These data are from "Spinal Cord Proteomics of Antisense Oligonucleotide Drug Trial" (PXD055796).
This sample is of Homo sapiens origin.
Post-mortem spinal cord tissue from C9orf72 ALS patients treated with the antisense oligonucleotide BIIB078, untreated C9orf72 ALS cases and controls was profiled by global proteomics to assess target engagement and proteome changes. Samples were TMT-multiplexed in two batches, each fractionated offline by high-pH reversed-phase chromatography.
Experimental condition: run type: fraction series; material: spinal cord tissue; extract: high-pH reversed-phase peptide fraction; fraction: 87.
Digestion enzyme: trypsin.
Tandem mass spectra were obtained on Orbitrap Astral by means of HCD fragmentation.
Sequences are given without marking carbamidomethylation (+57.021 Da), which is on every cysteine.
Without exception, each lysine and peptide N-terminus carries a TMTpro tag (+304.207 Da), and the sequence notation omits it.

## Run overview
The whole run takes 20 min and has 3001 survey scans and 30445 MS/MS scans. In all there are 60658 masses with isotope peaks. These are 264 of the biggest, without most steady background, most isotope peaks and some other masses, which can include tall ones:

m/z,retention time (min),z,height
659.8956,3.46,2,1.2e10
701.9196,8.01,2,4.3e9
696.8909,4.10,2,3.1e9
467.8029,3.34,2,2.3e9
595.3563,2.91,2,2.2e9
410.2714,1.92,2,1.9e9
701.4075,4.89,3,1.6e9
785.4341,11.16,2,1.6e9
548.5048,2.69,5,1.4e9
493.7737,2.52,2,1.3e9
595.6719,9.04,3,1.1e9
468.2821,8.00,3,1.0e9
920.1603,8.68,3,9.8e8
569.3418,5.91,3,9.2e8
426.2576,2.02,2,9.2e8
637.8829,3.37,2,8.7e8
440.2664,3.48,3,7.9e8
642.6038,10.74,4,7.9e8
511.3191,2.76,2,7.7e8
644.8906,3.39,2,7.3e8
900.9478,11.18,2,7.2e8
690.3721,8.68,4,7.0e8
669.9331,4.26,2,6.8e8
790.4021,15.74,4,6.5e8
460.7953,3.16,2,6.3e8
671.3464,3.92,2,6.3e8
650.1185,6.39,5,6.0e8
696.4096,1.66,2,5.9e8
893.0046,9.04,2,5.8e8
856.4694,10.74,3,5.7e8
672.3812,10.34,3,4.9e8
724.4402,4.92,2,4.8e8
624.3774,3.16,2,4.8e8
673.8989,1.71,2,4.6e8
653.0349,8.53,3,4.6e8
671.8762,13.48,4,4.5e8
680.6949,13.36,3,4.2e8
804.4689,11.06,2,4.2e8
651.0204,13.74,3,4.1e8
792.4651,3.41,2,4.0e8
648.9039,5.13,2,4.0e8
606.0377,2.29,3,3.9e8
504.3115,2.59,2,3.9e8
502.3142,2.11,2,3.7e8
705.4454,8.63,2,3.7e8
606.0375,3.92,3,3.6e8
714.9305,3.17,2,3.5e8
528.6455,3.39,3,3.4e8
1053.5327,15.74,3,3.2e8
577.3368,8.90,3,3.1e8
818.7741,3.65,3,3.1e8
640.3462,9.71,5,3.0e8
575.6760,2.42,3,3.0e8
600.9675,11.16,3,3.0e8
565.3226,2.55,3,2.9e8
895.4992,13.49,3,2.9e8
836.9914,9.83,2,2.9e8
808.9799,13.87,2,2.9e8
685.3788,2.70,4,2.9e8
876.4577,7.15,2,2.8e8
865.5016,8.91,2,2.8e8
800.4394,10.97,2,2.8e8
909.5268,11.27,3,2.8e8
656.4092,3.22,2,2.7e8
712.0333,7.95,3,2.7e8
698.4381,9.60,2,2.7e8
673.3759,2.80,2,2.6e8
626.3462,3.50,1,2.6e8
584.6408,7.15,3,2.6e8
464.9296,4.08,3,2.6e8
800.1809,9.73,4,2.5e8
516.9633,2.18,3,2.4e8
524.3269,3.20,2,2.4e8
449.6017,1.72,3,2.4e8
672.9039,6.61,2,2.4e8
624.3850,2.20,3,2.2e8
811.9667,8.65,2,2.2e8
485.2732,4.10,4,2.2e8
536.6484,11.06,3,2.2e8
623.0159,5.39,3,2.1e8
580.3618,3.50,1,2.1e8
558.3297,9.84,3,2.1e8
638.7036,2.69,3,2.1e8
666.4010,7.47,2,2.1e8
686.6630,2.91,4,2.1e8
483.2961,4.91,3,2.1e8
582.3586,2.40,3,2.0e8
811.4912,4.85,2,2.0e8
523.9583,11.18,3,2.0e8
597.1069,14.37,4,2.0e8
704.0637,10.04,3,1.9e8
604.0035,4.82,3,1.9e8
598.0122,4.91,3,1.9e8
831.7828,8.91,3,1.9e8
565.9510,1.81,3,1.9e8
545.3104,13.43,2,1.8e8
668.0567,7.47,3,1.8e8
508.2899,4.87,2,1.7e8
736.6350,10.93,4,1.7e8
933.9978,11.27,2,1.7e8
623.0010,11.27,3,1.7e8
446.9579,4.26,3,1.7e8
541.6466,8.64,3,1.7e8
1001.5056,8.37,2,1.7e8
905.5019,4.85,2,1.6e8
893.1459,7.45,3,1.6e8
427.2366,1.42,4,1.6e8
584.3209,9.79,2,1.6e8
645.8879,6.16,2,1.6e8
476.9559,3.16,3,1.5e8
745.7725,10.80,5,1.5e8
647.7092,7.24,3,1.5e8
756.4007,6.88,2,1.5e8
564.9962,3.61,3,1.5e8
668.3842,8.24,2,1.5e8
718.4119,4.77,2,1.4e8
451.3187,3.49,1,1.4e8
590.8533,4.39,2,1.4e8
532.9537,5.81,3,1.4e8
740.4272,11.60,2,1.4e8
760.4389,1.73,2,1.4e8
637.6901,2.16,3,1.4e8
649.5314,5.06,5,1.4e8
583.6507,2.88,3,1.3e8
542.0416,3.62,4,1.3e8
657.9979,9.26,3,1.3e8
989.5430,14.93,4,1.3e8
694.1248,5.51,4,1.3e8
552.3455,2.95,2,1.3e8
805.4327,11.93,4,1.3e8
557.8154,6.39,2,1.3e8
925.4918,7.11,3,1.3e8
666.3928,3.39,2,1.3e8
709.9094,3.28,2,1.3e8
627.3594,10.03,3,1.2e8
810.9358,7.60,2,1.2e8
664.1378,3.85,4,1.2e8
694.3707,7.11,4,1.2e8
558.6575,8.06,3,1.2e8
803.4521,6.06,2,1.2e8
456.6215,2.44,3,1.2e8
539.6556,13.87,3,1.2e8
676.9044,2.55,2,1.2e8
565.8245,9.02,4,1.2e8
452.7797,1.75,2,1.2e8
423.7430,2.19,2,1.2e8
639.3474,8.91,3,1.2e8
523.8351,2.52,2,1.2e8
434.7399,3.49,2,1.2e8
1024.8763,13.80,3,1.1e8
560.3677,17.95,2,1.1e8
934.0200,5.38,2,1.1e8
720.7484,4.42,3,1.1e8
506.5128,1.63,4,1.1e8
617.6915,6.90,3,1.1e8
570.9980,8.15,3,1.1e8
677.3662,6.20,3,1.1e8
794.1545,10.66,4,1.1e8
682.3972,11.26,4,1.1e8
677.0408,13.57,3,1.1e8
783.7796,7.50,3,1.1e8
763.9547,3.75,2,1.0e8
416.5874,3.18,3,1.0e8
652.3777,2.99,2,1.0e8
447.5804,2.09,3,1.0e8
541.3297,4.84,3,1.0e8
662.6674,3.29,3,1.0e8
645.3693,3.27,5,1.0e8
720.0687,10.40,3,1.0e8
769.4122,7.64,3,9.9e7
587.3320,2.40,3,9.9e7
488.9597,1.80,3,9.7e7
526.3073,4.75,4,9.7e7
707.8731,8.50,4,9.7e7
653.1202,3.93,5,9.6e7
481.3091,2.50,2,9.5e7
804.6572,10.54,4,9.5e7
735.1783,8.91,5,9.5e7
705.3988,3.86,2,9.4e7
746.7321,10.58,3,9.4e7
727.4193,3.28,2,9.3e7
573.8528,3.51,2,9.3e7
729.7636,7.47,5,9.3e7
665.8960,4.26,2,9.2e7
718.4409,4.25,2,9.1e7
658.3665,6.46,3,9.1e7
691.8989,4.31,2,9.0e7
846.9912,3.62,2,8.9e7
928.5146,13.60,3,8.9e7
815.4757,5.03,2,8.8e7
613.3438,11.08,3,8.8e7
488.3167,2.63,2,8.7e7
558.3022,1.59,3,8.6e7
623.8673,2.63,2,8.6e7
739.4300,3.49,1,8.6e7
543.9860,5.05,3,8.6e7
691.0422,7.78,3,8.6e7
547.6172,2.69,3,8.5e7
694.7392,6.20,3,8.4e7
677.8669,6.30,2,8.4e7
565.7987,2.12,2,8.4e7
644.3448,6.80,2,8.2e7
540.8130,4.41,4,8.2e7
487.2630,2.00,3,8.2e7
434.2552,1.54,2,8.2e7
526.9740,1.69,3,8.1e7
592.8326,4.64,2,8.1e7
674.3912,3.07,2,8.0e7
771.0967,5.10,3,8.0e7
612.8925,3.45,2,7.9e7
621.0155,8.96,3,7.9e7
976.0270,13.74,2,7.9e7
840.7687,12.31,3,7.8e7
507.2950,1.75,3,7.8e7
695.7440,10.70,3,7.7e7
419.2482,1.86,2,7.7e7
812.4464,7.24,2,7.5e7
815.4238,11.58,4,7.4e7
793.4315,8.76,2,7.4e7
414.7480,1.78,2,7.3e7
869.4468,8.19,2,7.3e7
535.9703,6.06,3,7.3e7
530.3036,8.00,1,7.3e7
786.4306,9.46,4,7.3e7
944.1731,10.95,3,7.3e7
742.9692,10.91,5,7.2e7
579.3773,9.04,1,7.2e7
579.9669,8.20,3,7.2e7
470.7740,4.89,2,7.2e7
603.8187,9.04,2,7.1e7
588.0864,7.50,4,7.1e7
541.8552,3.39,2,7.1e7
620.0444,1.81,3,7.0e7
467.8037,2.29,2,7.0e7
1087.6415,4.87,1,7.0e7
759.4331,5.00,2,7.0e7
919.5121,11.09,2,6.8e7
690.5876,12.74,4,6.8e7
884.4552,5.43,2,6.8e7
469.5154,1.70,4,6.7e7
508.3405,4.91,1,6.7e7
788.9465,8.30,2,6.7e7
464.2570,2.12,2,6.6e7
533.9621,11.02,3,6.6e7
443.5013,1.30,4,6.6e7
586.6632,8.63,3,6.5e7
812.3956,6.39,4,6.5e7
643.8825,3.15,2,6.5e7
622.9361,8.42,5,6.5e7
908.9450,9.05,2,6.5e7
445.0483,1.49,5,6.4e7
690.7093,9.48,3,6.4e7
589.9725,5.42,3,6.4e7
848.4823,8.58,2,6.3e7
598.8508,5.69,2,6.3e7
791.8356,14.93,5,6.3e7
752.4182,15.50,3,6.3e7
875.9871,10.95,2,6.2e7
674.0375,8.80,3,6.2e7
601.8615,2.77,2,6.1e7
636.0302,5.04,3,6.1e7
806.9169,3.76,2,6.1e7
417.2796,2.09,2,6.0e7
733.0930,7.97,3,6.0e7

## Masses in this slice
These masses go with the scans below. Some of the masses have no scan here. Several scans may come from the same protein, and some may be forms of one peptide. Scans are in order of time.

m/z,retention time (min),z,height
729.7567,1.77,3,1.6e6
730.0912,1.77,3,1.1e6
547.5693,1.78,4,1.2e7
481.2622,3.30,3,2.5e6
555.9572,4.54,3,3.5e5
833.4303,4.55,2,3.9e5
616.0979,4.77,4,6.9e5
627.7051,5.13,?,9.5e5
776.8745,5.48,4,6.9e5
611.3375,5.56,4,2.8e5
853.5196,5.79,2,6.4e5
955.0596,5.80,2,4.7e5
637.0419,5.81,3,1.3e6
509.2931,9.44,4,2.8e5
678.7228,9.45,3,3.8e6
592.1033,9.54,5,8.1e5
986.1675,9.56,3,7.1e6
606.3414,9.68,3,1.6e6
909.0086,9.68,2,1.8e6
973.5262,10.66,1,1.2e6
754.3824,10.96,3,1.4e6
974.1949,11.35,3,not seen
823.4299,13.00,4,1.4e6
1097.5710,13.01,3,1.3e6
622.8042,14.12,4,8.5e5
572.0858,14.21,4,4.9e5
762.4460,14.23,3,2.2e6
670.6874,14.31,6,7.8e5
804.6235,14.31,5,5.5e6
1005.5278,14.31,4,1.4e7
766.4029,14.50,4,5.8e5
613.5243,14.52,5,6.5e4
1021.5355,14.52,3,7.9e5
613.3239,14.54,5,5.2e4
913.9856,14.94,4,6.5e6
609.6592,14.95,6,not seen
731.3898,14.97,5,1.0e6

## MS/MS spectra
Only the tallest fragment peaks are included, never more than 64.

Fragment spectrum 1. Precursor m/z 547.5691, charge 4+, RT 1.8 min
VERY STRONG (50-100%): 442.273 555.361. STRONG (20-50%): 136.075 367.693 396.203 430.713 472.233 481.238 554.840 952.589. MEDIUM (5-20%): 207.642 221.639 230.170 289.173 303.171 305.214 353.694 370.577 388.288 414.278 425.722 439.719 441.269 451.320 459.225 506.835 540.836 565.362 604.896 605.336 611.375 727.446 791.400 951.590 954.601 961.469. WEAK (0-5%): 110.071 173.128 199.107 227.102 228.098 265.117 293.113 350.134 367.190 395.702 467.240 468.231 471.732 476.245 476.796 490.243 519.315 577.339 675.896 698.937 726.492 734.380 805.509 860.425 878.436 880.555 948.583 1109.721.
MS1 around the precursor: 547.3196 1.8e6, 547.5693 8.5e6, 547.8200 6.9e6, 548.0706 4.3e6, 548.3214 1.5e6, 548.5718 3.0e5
Candidate peptides:
#1 HYEGSTVPEKK | 0.99
Source protein: Haptoglobin (HP, P00738)
Ions assigned: 110.071 = immonium H, 136.075 = immonium Y, 199.107 = internal PE-CO, 221.639 = b1^2+, 227.102 = internal PE, 265.117 = internal YE-CO, 293.113 = internal YE, 303.171 = b2^2+, 305.214 = whole tag, 350.134 = internal YEG, 367.693 = b3^2+, 370.577 = y4^3+, 396.203 = b4^2+, 414.278 = a1, 430.713 = b5-H2O^2+, 439.719 = b5^2+, 442.273 = b1, 451.320 = y1, 481.238 = b6-H2O^2+, 490.243 = b6^2+, 506.835 = y3^2+, 555.361 = y4^2+, 577.339 = a2, 604.896 = y5^2+, 605.336 = b2, 698.937 = y7^2+, 727.446 = y8^2+, 734.380 = b3, 791.400 = b4, 860.425 = b5-H2O, 878.436 = b5, 961.469 = b6-H2O, 1109.721 = y4

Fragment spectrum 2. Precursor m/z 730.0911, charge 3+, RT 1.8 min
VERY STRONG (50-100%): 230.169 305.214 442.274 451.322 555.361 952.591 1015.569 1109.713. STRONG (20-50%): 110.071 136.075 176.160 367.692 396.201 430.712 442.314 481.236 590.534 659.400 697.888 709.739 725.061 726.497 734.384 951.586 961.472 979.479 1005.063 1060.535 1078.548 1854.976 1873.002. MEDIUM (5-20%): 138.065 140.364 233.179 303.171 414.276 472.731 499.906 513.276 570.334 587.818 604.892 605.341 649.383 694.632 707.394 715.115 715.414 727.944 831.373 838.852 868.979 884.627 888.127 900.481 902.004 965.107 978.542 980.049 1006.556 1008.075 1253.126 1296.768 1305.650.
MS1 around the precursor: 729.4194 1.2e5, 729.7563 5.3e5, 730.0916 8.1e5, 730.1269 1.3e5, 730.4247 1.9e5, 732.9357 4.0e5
Candidate peptides:
#1 HYEGSTVPEKK isolated at M+1 | 0.99
Source protein: Haptoglobin (HP, P00738)
Ions assigned: 110.071 = immonium H, 136.075 = immonium Y, 303.171 = b2^2+, 305.214 = whole tag, 367.692 = b3^2+, 396.201 = b4^2+, 414.276 = a1, 430.712 = b5-H2O^2+, 442.274 = b1, 442.314 = y2^2+, 451.322 = y1, 481.236 = b6-H2O^2+, 555.361 = y4^2+, 604.892 = y5^2+, 605.341 = b2, 659.400 = internal PEK, 734.384 = b3, 868.979 = b10^2+, 961.472 = b6-H2O, 979.479 = b6, 1060.535 = b7-H2O, 1078.548 = b7, 1109.713 = y4

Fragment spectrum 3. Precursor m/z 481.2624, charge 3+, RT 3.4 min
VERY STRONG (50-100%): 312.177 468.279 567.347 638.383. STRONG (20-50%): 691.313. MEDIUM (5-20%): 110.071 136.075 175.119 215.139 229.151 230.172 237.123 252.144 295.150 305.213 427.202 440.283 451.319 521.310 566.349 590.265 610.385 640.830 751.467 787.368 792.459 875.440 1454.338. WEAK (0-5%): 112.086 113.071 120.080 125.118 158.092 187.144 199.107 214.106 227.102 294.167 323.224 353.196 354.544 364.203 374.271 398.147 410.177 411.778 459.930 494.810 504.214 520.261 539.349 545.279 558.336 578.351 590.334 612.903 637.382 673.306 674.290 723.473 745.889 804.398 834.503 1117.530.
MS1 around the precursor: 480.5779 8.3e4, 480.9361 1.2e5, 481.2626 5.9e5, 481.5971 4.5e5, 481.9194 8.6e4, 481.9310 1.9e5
Candidate peptides:
#1 YVALTYDHR | 0.99
Source protein: Dihydrolipoyllysine-residue succinyltransferase component of 2-oxoglutarate dehydrogenase complex, mitochondrial (DLST, P36957)
Ions assigned: 110.071 = immonium H, 112.086 = immonium R-NH3, 136.075 = immonium Y, 158.092 = y1-NH3, 175.119 = y1, 187.144 = internal LT-CO, 214.106 = y3^2+, 215.139 = internal LT, 294.167 = y2-H2O, 295.150 = y2-NH3, 305.213 = whole tag, 312.177 = y2, 410.177 = y3-NH3, 427.202 = y3, 440.283 = a1, 468.279 = b1, 539.349 = a2, 567.347 = b2, 590.265 = y4, 610.385 = a3, 638.383 = b3, 673.306 = y5-H2O, 674.290 = y5-NH3, 691.313 = y5, 723.473 = a4, 751.467 = b4, 787.368 = y6-NH3, 804.398 = y6, 834.503 = b5-H2O, 875.440 = y7

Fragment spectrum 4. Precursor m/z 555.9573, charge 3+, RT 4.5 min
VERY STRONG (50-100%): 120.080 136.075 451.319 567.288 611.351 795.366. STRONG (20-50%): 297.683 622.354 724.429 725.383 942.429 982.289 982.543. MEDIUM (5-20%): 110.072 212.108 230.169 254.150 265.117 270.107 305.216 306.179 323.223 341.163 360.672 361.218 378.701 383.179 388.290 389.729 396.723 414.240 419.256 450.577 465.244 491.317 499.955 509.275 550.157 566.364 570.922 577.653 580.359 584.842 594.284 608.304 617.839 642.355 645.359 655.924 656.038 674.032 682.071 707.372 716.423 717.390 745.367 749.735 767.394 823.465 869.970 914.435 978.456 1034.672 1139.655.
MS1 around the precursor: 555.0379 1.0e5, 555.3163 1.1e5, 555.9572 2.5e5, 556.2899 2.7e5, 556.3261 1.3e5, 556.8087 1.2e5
Candidate peptides:
#1 CESGGFICK | 0.99
Source protein: Inositol 1,4,5-trisphosphate-gated calcium channel ITPR1 (ITPR1, Q14643)
Ions assigned: 120.080 = immonium F, 305.216 = whole tag, 306.179 = y2^2+, 451.319 = y1, 465.244 = b1, 594.284 = b2, 611.351 = y2, 724.429 = y3, 795.366 = b5, 914.435 = a6, 942.429 = b6

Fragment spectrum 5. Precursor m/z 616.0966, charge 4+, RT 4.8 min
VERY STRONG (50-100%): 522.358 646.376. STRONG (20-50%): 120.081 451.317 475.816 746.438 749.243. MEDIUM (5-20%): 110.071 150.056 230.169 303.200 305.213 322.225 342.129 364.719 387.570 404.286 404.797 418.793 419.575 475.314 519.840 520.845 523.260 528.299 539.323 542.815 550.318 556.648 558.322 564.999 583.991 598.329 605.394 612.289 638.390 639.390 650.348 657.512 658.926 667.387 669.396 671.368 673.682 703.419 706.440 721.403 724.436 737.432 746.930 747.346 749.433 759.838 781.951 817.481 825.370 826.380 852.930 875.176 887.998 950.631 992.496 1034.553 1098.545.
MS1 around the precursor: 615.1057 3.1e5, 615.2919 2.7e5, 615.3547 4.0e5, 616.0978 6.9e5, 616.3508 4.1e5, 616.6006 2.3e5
Candidate peptides:
#1 VKNPEDLSAETM(+15.99)AK | 0.99
Source protein: Protein phosphatase methylesterase 1 (PPME1, Q9Y570)
Ions assigned: 305.213 = whole tag, 342.129 = internal PED, 404.286 = b1, 418.793 = b2^2+, 451.317 = y1, 475.816 = b3^2+, 522.358 = y2, 605.394 = y3-CH4SO, 646.376 = b6^2+, 669.396 = y3, 706.440 = y4-CH4SO, 737.432 = b8-H2O^2+, 746.438 = b8^2+, 781.951 = b9^2+, 887.998 = b11-H2O^2+, 950.631 = b3

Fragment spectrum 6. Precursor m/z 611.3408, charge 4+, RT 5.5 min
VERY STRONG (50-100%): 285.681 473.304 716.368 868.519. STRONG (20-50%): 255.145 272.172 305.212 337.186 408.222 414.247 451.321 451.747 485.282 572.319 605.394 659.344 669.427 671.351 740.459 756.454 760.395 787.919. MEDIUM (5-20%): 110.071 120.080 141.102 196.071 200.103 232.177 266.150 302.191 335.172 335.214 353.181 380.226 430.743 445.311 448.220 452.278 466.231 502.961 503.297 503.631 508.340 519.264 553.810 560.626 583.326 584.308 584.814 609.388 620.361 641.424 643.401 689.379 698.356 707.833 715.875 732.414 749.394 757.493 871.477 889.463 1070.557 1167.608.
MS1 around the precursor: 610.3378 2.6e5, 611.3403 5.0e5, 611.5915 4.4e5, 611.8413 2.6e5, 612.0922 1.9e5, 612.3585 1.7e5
Candidate peptides:
#1 PAPVAQPPAAAPPSAVGSSAAAPR | 0.99
Source protein: Coiled-coil-helix-coiled-coil-helix domain-containing protein 2 (CHCHD2, Q9Y6H1) (or a close relative)
Ions assigned: 200.103 = internal AQ, 255.145 = y2-NH3, 266.150 = internal PPA, 272.172 = y2, 305.212 = whole tag, 337.186 = internal PPAA, 353.181 = internal APPS, 408.222 = y9^2+, 414.247 = y4, 445.311 = a2, 473.304 = b2, 485.282 = y5, 572.319 = y6, 584.308 = y13^2+, 584.814 = y13^2+ M+1, 659.344 = y7, 669.427 = b4, 698.356 = y8-H2O, 716.368 = y8, 740.459 = b5, 787.919 = y18^2+, 868.519 = b6, 1070.557 = y12, 1167.608 = y13

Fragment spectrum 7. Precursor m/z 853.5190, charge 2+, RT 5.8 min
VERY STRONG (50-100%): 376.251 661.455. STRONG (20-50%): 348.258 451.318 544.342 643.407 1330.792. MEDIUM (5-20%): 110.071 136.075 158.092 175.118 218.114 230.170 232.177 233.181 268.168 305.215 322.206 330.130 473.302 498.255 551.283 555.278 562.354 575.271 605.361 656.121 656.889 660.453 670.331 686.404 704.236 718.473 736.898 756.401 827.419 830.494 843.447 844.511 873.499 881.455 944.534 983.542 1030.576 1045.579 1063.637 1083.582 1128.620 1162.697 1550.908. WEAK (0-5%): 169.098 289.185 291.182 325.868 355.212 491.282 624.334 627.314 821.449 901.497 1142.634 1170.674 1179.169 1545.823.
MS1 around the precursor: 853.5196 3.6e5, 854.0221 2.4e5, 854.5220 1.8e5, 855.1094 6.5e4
Candidate peptides:
#1 APAVTEATPLK | 0.99
Source protein: Ankyrin-3 (ANK3, Q12955)
Ions assigned: 169.098 = internal PA, 305.215 = whole tag, 348.258 = a1, 376.251 = b1, 451.318 = y1, 473.302 = b2, 498.255 = internal PAVTE, 544.342 = b3, 643.407 = b4, 656.889 = y10-H2O^2+, 661.455 = y3, 844.511 = parent-H2O^2+, 873.499 = b6, 944.534 = b7, 1045.579 = b8, 1063.637 = y7, 1142.634 = b9, 1162.697 = y8, 1330.792 = y10

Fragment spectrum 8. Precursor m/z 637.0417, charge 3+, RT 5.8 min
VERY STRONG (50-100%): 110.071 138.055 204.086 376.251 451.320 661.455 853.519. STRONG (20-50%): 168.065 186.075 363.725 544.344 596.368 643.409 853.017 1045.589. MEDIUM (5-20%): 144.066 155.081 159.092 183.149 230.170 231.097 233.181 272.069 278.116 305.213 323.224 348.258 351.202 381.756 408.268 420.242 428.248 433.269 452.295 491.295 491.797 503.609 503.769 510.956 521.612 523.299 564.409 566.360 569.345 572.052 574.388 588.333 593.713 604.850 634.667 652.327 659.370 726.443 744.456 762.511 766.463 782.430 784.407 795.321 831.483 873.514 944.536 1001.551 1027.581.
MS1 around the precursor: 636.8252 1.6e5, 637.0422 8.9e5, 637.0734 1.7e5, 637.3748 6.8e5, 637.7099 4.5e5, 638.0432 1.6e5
Candidate peptides:
#1 APAVTEATPLK and O-linked sugar of composition HexNAc1 (+203.079 Da), position not fixed by the fragments | 0.90
Source protein: Ankyrin-3 (ANK3, Q12955)
Ions assigned: 138.055 = oxonium HexNAc fragment, 144.066 = oxonium HexNAc fragment, 168.065 = oxonium HexNAc-2H2O, 186.075 = oxonium HexNAc-H2O, 204.086 = oxonium HexNAc, 231.097 = internal TE, 305.213 = whole tag, 348.258 = a1, 376.251 = b1, 381.756 = y4^2+, 408.268 = y5-H2O^2+, 451.320 = y1, 544.344 = b3, 564.409 = y2, 569.345 = Y0^3+, 643.409 = b4, 661.455 = y3, 726.443 = b5-H2O, 744.456 = b5, 762.511 = y4, 853.519 = Y0^2+, 944.536 = b7, 1027.581 = b8-H2O, 1045.589 = b8

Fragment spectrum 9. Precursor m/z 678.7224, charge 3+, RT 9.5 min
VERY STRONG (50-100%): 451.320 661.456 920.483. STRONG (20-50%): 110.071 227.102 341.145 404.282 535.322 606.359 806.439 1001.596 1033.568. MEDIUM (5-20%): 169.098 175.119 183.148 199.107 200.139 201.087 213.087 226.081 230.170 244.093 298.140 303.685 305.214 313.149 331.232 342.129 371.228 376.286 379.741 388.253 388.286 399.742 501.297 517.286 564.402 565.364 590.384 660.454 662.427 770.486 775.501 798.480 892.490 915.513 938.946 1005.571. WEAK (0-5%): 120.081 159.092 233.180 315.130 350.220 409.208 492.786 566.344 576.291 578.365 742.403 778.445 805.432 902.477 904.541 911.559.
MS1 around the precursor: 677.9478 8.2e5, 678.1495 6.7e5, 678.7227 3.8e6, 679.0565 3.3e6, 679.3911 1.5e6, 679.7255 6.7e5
Candidate peptides:
#1 VMAAENIPENPLK | 0.99
Source protein: Signal transducer and activator of transcription 1-alpha/beta (STAT1, P42224)
Ions assigned: 199.107 = internal PE-CO, 201.087 = internal AE, 226.081 = internal EN-H2O, 227.102 = internal PE, 244.093 = internal EN, 305.214 = whole tag, 315.130 = internal AEN, 331.232 = y3^2+, 341.145 = internal PEN, 376.286 = a1, 379.741 = y4-NH3^2+, 388.253 = y4^2+, 404.282 = b1, 451.320 = y1, 492.786 = y6-NH3^2+, 501.297 = y6^2+, 535.322 = b2, 564.402 = y2, 578.365 = a3, 606.359 = b3, 661.456 = y3, 775.501 = y4, 778.445 = a5, 806.439 = b5, 892.490 = a6, 902.477 = b6-H2O, 904.541 = y5, 920.483 = b6, 1001.596 = y6, 1005.571 = a7, 1033.568 = b7

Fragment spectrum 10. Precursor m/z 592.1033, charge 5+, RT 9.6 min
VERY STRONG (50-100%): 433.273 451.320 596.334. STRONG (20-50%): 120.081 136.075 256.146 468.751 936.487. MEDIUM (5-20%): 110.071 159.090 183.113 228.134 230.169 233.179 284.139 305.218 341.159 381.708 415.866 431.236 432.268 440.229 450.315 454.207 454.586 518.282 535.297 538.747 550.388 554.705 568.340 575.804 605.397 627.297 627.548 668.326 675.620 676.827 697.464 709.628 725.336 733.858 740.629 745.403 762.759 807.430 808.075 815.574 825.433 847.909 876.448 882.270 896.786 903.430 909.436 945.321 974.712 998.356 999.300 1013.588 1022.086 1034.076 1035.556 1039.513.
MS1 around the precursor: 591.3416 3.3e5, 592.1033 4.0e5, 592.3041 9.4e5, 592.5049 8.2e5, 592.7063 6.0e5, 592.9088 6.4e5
Candidate peptides:
#1 QYPWGVVQVENENHCDFVK | 0.99
Source protein: Septin-8 (SEPTIN8, Q92599) (or a close relative)
Ions assigned: 110.071 = immonium H, 120.081 = immonium F, 136.075 = immonium Y, 159.090 = immonium W, 228.134 = internal VQ, 256.146 = internal PW-CO, 284.139 = internal PW, 341.159 = internal PWG, 433.273 = b1, 440.229 = internal PWGV, 451.320 = y1, 550.388 = y2, 568.340 = a2, 596.334 = b2, 676.827 = y8^2+, 725.336 = y9-NH3^2+, 733.858 = y9^2+, 847.909 = y11^2+, 903.430 = y12-NH3^2+, 936.487 = b5, 1035.556 = b6, 1039.513 = y15^2+

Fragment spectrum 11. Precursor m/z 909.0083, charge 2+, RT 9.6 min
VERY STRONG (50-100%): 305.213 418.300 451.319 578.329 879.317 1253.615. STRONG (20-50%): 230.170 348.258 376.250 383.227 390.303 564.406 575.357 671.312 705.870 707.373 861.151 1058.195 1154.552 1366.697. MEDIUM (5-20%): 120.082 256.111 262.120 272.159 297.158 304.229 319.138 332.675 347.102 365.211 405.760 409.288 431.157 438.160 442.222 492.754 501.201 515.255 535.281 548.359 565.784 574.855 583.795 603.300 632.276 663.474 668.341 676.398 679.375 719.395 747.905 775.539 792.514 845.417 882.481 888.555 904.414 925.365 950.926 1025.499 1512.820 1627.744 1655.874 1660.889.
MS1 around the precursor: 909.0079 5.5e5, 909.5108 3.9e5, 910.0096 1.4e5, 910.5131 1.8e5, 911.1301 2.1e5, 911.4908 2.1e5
Candidate peptides:
#1 LCEGFNEVLK | 0.99
Source protein: Coiled-coil-helix-coiled-coil-helix domain-containing protein 2 (CHCHD2, Q9Y6H1)
Ions assigned: 120.082 = immonium F, 305.213 = whole tag, 319.138 = internal GFN, 347.102 = internal CEG, 390.303 = a1, 418.300 = b1, 451.319 = y1, 564.406 = y2, 578.329 = b2, 663.474 = y3, 679.375 = a3, 707.373 = b3, 792.514 = y4, 888.555 = y5-H2O, 1025.499 = b6, 1154.552 = b7, 1253.615 = b8, 1366.697 = b9

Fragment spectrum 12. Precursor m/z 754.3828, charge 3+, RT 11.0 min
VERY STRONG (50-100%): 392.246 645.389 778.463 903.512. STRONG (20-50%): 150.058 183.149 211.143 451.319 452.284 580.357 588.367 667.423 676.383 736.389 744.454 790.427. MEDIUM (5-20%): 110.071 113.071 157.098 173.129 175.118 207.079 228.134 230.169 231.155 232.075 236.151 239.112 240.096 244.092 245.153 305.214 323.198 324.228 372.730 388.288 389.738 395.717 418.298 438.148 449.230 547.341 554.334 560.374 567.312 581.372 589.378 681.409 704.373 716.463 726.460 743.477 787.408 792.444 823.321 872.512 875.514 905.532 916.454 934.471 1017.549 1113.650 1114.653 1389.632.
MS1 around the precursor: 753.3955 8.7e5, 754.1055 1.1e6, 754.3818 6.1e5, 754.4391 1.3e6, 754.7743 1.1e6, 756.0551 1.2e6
Candidate peptides:
#1 SPVGVQPILNEHTFCAGM | 0.99
Source protein: Haptoglobin (HP, P00738)
Ions assigned: 110.071 = immonium H, 150.058 = y1, 207.079 = y2, 305.214 = whole tag, 324.228 = internal PIL, 392.246 = b1, 438.148 = y4, 452.284 = internal QPIL, 560.374 = a3, 567.312 = internal PILNE, 588.367 = b3, 645.389 = b4, 704.373 = internal PILNEH, 716.463 = a5, 744.454 = b5, 823.321 = y7, 872.512 = b6, 1389.632 = y12

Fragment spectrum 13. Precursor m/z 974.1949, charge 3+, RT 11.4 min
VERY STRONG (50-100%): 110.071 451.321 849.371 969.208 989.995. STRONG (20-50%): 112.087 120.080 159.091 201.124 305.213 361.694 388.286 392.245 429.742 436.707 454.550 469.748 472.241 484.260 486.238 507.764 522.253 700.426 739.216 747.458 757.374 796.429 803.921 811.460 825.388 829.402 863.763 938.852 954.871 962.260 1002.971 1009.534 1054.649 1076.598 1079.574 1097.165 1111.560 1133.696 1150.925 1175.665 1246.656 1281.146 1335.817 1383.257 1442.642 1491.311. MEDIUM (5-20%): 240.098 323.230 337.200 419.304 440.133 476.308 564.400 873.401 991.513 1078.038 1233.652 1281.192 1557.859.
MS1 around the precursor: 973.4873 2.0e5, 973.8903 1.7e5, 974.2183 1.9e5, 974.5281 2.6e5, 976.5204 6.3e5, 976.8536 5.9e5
Candidate peptides:
#1 EGHEDVAAFLLDHGASLSITTK isolated at M+1 | 0.50
Source protein: Ankyrin-3 (ANK3, Q12955), if the peptide is right
Ions assigned: 110.071 = immonium H, 120.080 = immonium F, 305.213 = whole tag, 436.707 = b5^2+, 451.321 = y1, 486.238 = b6^2+, 757.374 = b4

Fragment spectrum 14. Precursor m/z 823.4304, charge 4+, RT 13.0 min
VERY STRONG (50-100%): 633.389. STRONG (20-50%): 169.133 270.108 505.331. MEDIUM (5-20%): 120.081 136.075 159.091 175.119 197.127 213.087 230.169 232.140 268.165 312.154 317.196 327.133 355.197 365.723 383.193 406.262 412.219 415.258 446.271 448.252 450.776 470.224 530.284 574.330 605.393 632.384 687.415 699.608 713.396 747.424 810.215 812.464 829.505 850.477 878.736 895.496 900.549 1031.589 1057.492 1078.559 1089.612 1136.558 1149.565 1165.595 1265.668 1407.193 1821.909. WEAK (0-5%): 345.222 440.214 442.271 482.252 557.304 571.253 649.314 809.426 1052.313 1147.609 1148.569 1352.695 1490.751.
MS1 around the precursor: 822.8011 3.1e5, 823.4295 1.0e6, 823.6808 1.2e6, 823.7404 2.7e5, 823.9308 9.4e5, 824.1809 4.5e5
Candidate peptides:
#1 TVQPVAMGPDGLPVDASSVSNNYIQTLGR | 0.99
Source protein: Catenin delta-1 (CTNND1, O60716)
Ions assigned: 136.075 = immonium Y, 169.133 = internal PV-CO, 175.119 = y1, 197.127 = internal PV, 213.087 = internal PD, 232.140 = y2, 268.165 = internal PVA, 270.108 = internal GPD, 312.154 = internal PVD, 345.222 = y3, 383.193 = internal PDGL, 406.262 = b1, 446.271 = y4, 470.224 = internal PVDAS, 505.331 = b2, 557.304 = y5-NH3, 574.330 = y5, 605.393 = a3, 633.389 = b3, 687.415 = y6, 829.505 = b5, 850.477 = y7, 900.549 = b6, 1031.589 = b7, 1078.559 = y9, 1148.569 = y10-NH3, 1149.565 = y10-NH3 M+1, 1165.595 = y10

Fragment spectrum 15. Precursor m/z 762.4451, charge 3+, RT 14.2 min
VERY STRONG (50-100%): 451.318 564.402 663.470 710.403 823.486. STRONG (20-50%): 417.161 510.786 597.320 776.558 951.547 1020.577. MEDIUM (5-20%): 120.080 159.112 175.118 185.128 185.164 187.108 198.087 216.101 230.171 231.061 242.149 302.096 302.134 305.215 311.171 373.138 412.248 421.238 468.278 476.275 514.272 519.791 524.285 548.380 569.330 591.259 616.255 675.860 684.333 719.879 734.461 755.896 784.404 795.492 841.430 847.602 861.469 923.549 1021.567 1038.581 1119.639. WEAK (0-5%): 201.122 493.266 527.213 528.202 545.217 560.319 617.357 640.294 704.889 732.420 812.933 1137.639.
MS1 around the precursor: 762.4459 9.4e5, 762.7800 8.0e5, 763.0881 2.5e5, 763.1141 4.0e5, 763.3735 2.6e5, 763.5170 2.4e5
Candidate peptides:
#1 YEILQSVDDAAIVIK | 0.99
Source protein: Interleukin enhancer-binding factor 3 (ILF3, Q12906)
Ions assigned: 159.112 = internal SV-CO, 185.128 = internal AI, 187.108 = internal SV, 231.061 = internal DD, 242.149 = internal LQ, 302.096 = internal DDA, 302.134 = internal SVD, 305.215 = whole tag, 373.138 = internal DDAA, 417.161 = internal SVDD, 451.318 = y1, 468.278 = b1, 564.402 = y2, 569.330 = a2, 597.320 = b2, 663.470 = y3, 710.403 = b3, 776.558 = y4, 795.492 = a4, 823.486 = b4, 847.602 = y5, 923.549 = a5, 951.547 = b5, 1020.577 = b6-H2O, 1038.581 = b6, 1119.639 = b7-H2O, 1137.639 = b7

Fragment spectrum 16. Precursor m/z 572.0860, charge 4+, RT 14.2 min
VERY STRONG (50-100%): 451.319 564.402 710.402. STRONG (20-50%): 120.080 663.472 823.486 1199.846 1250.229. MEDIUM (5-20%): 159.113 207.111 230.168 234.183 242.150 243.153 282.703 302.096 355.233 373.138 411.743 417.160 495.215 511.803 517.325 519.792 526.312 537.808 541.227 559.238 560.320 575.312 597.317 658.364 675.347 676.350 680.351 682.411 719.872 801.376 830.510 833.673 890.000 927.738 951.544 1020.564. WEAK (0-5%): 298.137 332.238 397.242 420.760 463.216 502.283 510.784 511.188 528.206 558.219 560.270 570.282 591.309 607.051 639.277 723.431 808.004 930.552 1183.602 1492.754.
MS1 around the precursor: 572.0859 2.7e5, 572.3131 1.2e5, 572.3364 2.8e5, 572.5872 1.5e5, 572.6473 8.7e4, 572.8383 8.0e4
Same neutral mass as scan 15, at another charge and at about the same time. Shared peaks include that scan's b2, b3, b4, b5, y1, y2 and y3.
Candidate peptides:
#1 YEILQSVDDAAIVIK | 0.99
Source protein: Interleukin enhancer-binding factor 3 (ILF3, Q12906)
Ions assigned: 242.150 = internal LQ, 282.703 = y2^2+, 302.096 = internal DDA, 332.238 = y3^2+, 355.233 = internal ILQ, 417.160 = internal SVDD, 451.319 = y1, 517.325 = y7^2+, 564.402 = y2, 597.317 = b2, 663.472 = y3, 682.411 = a3, 710.402 = b3, 823.486 = b4, 951.544 = b5, 1020.564 = b6-H2O, 1492.754 = b11-NH3

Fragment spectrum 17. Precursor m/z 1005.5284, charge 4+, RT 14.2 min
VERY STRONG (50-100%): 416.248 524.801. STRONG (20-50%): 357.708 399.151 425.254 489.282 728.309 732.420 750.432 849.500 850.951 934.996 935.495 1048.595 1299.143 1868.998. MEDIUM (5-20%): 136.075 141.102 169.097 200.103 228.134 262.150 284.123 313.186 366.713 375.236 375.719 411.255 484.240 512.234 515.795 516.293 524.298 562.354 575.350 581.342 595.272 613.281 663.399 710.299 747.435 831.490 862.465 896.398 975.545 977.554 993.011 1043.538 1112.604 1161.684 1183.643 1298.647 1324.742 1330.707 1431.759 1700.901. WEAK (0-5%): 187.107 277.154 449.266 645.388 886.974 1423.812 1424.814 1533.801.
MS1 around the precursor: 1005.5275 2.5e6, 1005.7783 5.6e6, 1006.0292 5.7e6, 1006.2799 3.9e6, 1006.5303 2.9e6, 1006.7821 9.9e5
Candidate peptides:
#1 GSITSVQAIYVPADDLTDPAPATTFAHLDATTVLSR | 0.99
Source protein: ATP synthase F(1) complex subunit beta, mitochondrial (ATP5F1B, P06576)
Ions assigned: 136.075 = immonium Y, 141.102 = internal PA-CO, 169.097 = internal PA, 187.107 = internal SV, 200.103 = internal QA, 228.134 = internal VQ, 262.150 = y2, 277.154 = internal IY, 284.123 = internal PAD, 313.186 = internal QAI, 375.236 = y3, 399.151 = internal PADD, 449.266 = b2, 512.234 = internal PADDL, 562.354 = b3, 575.350 = y5, 613.281 = internal PADDLT, 645.388 = b4-H2O, 663.399 = b4, 732.420 = b5-H2O, 747.435 = y7, 750.432 = b5, 831.490 = b6-H2O, 849.500 = b6, 850.951 = y16^2+, 862.465 = y8, 934.996 = y18^2+, 935.495 = y18^2+ M+1, 975.545 = y9, 977.554 = b7, 1048.595 = b8, 1112.604 = y10, 1161.684 = b9, 1183.643 = y11, 1298.647 = y25^2+, 1299.143 = y25^2+ M+1, 1324.742 = b10, 1330.707 = y12, 1423.812 = b11, 1424.814 = b11 M+1, 1431.759 = y13, 1700.901 = y16, 1868.998 = y18

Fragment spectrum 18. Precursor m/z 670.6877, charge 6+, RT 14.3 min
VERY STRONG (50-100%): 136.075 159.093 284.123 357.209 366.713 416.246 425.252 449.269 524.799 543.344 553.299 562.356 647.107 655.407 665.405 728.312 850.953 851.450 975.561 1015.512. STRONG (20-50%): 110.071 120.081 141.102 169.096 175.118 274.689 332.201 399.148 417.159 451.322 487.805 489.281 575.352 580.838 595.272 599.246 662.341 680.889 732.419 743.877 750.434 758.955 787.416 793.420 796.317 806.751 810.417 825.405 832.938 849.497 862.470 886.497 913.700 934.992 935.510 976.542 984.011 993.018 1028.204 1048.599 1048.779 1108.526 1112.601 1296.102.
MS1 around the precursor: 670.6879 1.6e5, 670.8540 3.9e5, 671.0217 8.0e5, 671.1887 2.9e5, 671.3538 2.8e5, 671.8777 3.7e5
Same neutral mass as scan 17, in a different charge state and at about the same time. Recurring here: scan 17's b6, b8, y5, y8, y9, y10, y16^2+ and y18^2+.
Candidate peptides:
#1 GSITSVQAIYVPADDLTDPAPATTFAHLDATTVLSR | 0.90
Source protein: ATP synthase F(1) complex subunit beta, mitochondrial (ATP5F1B, P06576)
Ions assigned: 110.071 = immonium H, 120.081 = immonium F, 136.075 = immonium Y, 175.118 = y1, 284.123 = internal PAD, 449.269 = b2, 562.356 = b3, 575.352 = y5, 732.419 = b5-H2O, 750.434 = b5, 793.420 = y15-H2O^2+, 849.497 = b6, 850.953 = y16^2+, 851.450 = y16^2+ M+1, 862.470 = y8, 934.992 = y18^2+, 975.561 = y9, 984.011 = y19-NH3^2+, 1048.599 = b8, 1112.601 = y10

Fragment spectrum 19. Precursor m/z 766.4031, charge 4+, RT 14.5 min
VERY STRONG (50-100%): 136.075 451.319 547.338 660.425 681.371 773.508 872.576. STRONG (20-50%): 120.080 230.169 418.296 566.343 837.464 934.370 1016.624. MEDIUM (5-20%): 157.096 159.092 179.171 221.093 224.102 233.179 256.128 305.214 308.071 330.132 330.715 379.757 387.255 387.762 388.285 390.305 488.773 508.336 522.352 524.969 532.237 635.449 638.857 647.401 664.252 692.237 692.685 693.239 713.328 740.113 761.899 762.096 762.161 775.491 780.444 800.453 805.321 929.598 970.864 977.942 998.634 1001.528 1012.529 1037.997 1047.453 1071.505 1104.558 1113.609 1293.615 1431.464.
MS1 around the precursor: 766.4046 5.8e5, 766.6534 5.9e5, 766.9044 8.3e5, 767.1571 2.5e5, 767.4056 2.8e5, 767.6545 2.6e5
Candidate peptides:
#1 LELLVGSPASCM(+15.99)ELELYGVDDK | 0.99
Source protein: Tubulin-folding cofactor B (TBCB, Q99426)
Ions assigned: 136.075 = immonium Y, 157.096 = internal VG, 221.093 = internal YG, 256.128 = internal SPA, 305.214 = whole tag, 308.071 = internal CM(+15.99), 330.132 = internal VDD, 390.305 = a1, 418.296 = b1, 451.319 = y1, 547.338 = b2, 566.343 = y2, 660.425 = b3, 681.371 = y3, 692.237 = internal PASCM(+15.99)E, 761.899 = parent-H2O^4+, 773.508 = b4, 780.444 = y4, 837.464 = y5, 872.576 = b5, 929.598 = b6, 1016.624 = b7, 1113.609 = y7

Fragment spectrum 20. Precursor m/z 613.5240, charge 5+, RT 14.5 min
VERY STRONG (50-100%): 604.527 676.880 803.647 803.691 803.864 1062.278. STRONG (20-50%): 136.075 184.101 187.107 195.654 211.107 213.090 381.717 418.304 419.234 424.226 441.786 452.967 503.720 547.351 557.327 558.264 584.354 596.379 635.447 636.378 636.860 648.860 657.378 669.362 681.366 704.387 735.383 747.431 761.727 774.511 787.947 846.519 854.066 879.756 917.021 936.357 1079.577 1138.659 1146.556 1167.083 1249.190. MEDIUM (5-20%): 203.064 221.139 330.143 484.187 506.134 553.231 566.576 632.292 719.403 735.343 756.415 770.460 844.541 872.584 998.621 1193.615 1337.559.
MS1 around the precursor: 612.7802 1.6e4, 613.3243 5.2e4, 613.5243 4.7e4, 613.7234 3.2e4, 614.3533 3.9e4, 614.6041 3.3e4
Candidate peptides: unidentified

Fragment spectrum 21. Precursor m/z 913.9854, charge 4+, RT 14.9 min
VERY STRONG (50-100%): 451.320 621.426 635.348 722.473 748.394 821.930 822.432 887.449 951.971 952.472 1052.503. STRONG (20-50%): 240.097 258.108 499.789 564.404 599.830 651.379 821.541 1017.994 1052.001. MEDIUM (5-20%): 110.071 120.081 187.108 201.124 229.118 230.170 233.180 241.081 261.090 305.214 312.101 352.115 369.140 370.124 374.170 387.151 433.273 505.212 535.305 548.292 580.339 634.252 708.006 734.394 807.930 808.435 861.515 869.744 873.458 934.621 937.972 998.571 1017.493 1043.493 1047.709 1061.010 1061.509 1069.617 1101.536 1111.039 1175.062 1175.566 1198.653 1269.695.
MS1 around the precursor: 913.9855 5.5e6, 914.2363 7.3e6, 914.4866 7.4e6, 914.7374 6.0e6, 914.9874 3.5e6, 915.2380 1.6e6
Candidate peptides:
#1 QFAPIHAEAPEFMEMSVEQEILVTGIK | 0.99
Source protein: ATP synthase F(1) complex subunit beta, mitochondrial (ATP5F1B, P06576)
Ions assigned: 110.071 = immonium H, 120.081 = immonium F, 187.108 = internal SV, 201.124 = internal VT, 229.118 = internal VE, 240.097 = internal EQ-H2O, 258.108 = internal EQ, 261.090 = internal ME, 305.214 = whole tag, 369.140 = internal EQE-H2O, 374.170 = internal PEF, 387.151 = internal EQE, 433.273 = b1, 451.320 = y1, 499.789 = b6^2+, 505.212 = internal PEFM, 535.305 = b7^2+, 564.404 = y2, 580.339 = b2, 599.830 = b8^2+, 621.426 = y3, 634.252 = internal PEFME, 635.348 = b9^2+, 651.379 = b3, 722.473 = y4, 748.394 = b11^2+, 821.541 = y5, 821.930 = b12^2+, 822.432 = b12^2+ M+1, 861.515 = b5, 887.449 = b13^2+, 934.621 = y6, 951.971 = b14^2+, 952.472 = b14^2+ M+1, 998.571 = b6, 1017.493 = b15^2+, 1017.994 = b15^2+ M+1, 1047.709 = y7, 1052.001 = b16-H2O^2+, 1052.503 = b16-NH3^2+, 1061.010 = b16^2+, 1061.509 = b16^2+ M+1, 1069.617 = b7, 1101.536 = b17-H2O^2+, 1175.062 = b18^2+, 1175.566 = b18^2+ M+1, 1198.653 = b8, 1269.695 = b9

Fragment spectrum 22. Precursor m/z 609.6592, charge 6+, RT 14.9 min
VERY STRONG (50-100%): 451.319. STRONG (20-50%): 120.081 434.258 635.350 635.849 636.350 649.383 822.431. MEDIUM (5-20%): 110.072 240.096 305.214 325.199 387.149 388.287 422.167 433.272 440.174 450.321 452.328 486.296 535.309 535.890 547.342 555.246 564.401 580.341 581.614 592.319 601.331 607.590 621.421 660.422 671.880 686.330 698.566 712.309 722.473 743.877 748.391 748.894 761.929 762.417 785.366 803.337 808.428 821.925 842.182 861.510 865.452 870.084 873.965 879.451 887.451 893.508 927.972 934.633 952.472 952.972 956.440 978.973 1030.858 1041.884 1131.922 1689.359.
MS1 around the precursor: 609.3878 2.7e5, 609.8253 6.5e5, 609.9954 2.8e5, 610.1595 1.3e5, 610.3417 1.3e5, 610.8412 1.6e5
The same neutral mass as scan 21, in a different charge state and at about the same time. Shared peaks include that scan's b11^2+, b12^2+, b13^2+, y1, y2, y3, y4 and y6.
Candidate peptides:
#1 QFAPIHAEAPEFMEMSVEQEILVTGIK | 0.99
Source protein: ATP synthase F(1) complex subunit beta, mitochondrial (ATP5F1B, P06576)
Ions assigned: 110.072 = immonium H, 120.081 = immonium F, 305.214 = whole tag, 387.149 = internal EQE, 433.272 = b1, 451.319 = y1, 535.309 = b7^2+, 564.401 = y2, 580.341 = b2, 621.421 = y3, 635.350 = b9^2+, 722.473 = y4, 748.391 = b11^2+, 748.894 = b11^2+ M+1, 821.925 = b12^2+, 861.510 = b5, 887.451 = b13^2+, 934.633 = y6

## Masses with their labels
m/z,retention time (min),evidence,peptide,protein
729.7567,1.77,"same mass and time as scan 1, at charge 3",HYEGSTVPEKK,HP
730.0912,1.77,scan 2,HYEGSTVPEKK isolated at M+1,HP
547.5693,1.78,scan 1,HYEGSTVPEKK,HP
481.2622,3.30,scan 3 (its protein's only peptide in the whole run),YVALTYDHR,DLST (rests on one peptide)
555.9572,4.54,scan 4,CESGGFICK,ITPR1
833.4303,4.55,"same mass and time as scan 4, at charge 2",CESGGFICK,ITPR1
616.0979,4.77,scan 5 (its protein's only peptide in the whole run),VKNPEDLSAETM(+15.99)AK,PPME1 (rests on one peptide)
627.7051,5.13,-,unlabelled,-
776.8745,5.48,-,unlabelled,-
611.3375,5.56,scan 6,PAPVAQPPAAAPPSAVGSSAAAPR,CHCHD2 (or a close relative)
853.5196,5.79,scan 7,APAVTEATPLK,ANK3
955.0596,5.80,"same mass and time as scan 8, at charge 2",APAVTEATPLK + O-linked sugar of composition HexNAc1 (+203.079 Da) (site open),ANK3
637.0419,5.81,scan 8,APAVTEATPLK + O-linked sugar of composition HexNAc1 (+203.079 Da) (site open),ANK3
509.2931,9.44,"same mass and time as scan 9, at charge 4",VMAAENIPENPLK,STAT1
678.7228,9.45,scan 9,VMAAENIPENPLK,STAT1
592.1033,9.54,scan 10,QYPWGVVQVENENHCDFVK,SEPTIN8 (or a close relative)
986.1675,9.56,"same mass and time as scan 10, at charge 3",QYPWGVVQVENENHCDFVK,SEPTIN8 (or a close relative)
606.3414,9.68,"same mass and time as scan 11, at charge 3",LCEGFNEVLK,CHCHD2
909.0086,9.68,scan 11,LCEGFNEVLK,CHCHD2
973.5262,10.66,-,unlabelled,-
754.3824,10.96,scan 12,SPVGVQPILNEHTFCAGM,HP
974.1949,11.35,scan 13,EGHEDVAAFLLDHGASLSITTK isolated at M+1 (uncertain),"ANK3, if the peptide is right"
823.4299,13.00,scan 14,TVQPVAMGPDGLPVDASSVSNNYIQTLGR,CTNND1
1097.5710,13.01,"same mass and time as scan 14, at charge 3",TVQPVAMGPDGLPVDASSVSNNYIQTLGR,CTNND1
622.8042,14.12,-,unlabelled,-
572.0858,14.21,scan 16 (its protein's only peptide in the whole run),YEILQSVDDAAIVIK,ILF3 (rests on one peptide)
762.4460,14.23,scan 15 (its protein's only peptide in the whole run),YEILQSVDDAAIVIK,ILF3 (rests on one peptide)
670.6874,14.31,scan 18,GSITSVQAIYVPADDLTDPAPATTFAHLDATTVLSR,ATP5F1B
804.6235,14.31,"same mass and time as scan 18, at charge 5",GSITSVQAIYVPADDLTDPAPATTFAHLDATTVLSR,ATP5F1B
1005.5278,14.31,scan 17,GSITSVQAIYVPADDLTDPAPATTFAHLDATTVLSR,ATP5F1B
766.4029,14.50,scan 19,LELLVGSPASCM(+15.99)ELELYGVDDK,TBCB
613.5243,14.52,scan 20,unlabelled,-
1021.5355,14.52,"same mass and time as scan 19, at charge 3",LELLVGSPASCM(+15.99)ELELYGVDDK,TBCB
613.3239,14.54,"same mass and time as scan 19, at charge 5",LELLVGSPASCM(+15.99)ELELYGVDDK,TBCB
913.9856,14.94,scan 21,QFAPIHAEAPEFMEMSVEQEILVTGIK,ATP5F1B
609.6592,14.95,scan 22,QFAPIHAEAPEFMEMSVEQEILVTGIK,ATP5F1B
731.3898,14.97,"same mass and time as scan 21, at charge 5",QFAPIHAEAPEFMEMSVEQEILVTGIK,ATP5F1B

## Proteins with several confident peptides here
- Scans 1, 2 and 12: 2 peptides of Haptoglobin (HP, P00738). These scans cover residues 312-322 and 326-343 of its 406 residues.
- Scans 6 and 11: 2 peptides of Coiled-coil-helix-coiled-coil-helix domain-containing protein 2 (CHCHD2, Q9Y6H1). These scans cover residues 28-51 and 133-142 of its 151 residues. 1 of the peptides could also come from a close relative.
- Scans 17, 18, 21 and 22: 2 peptides of ATP synthase F(1) complex subunit beta, mitochondrial (ATP5F1B, P06576). These scans cover residues 162-188 and 352-387 of its 529 residues.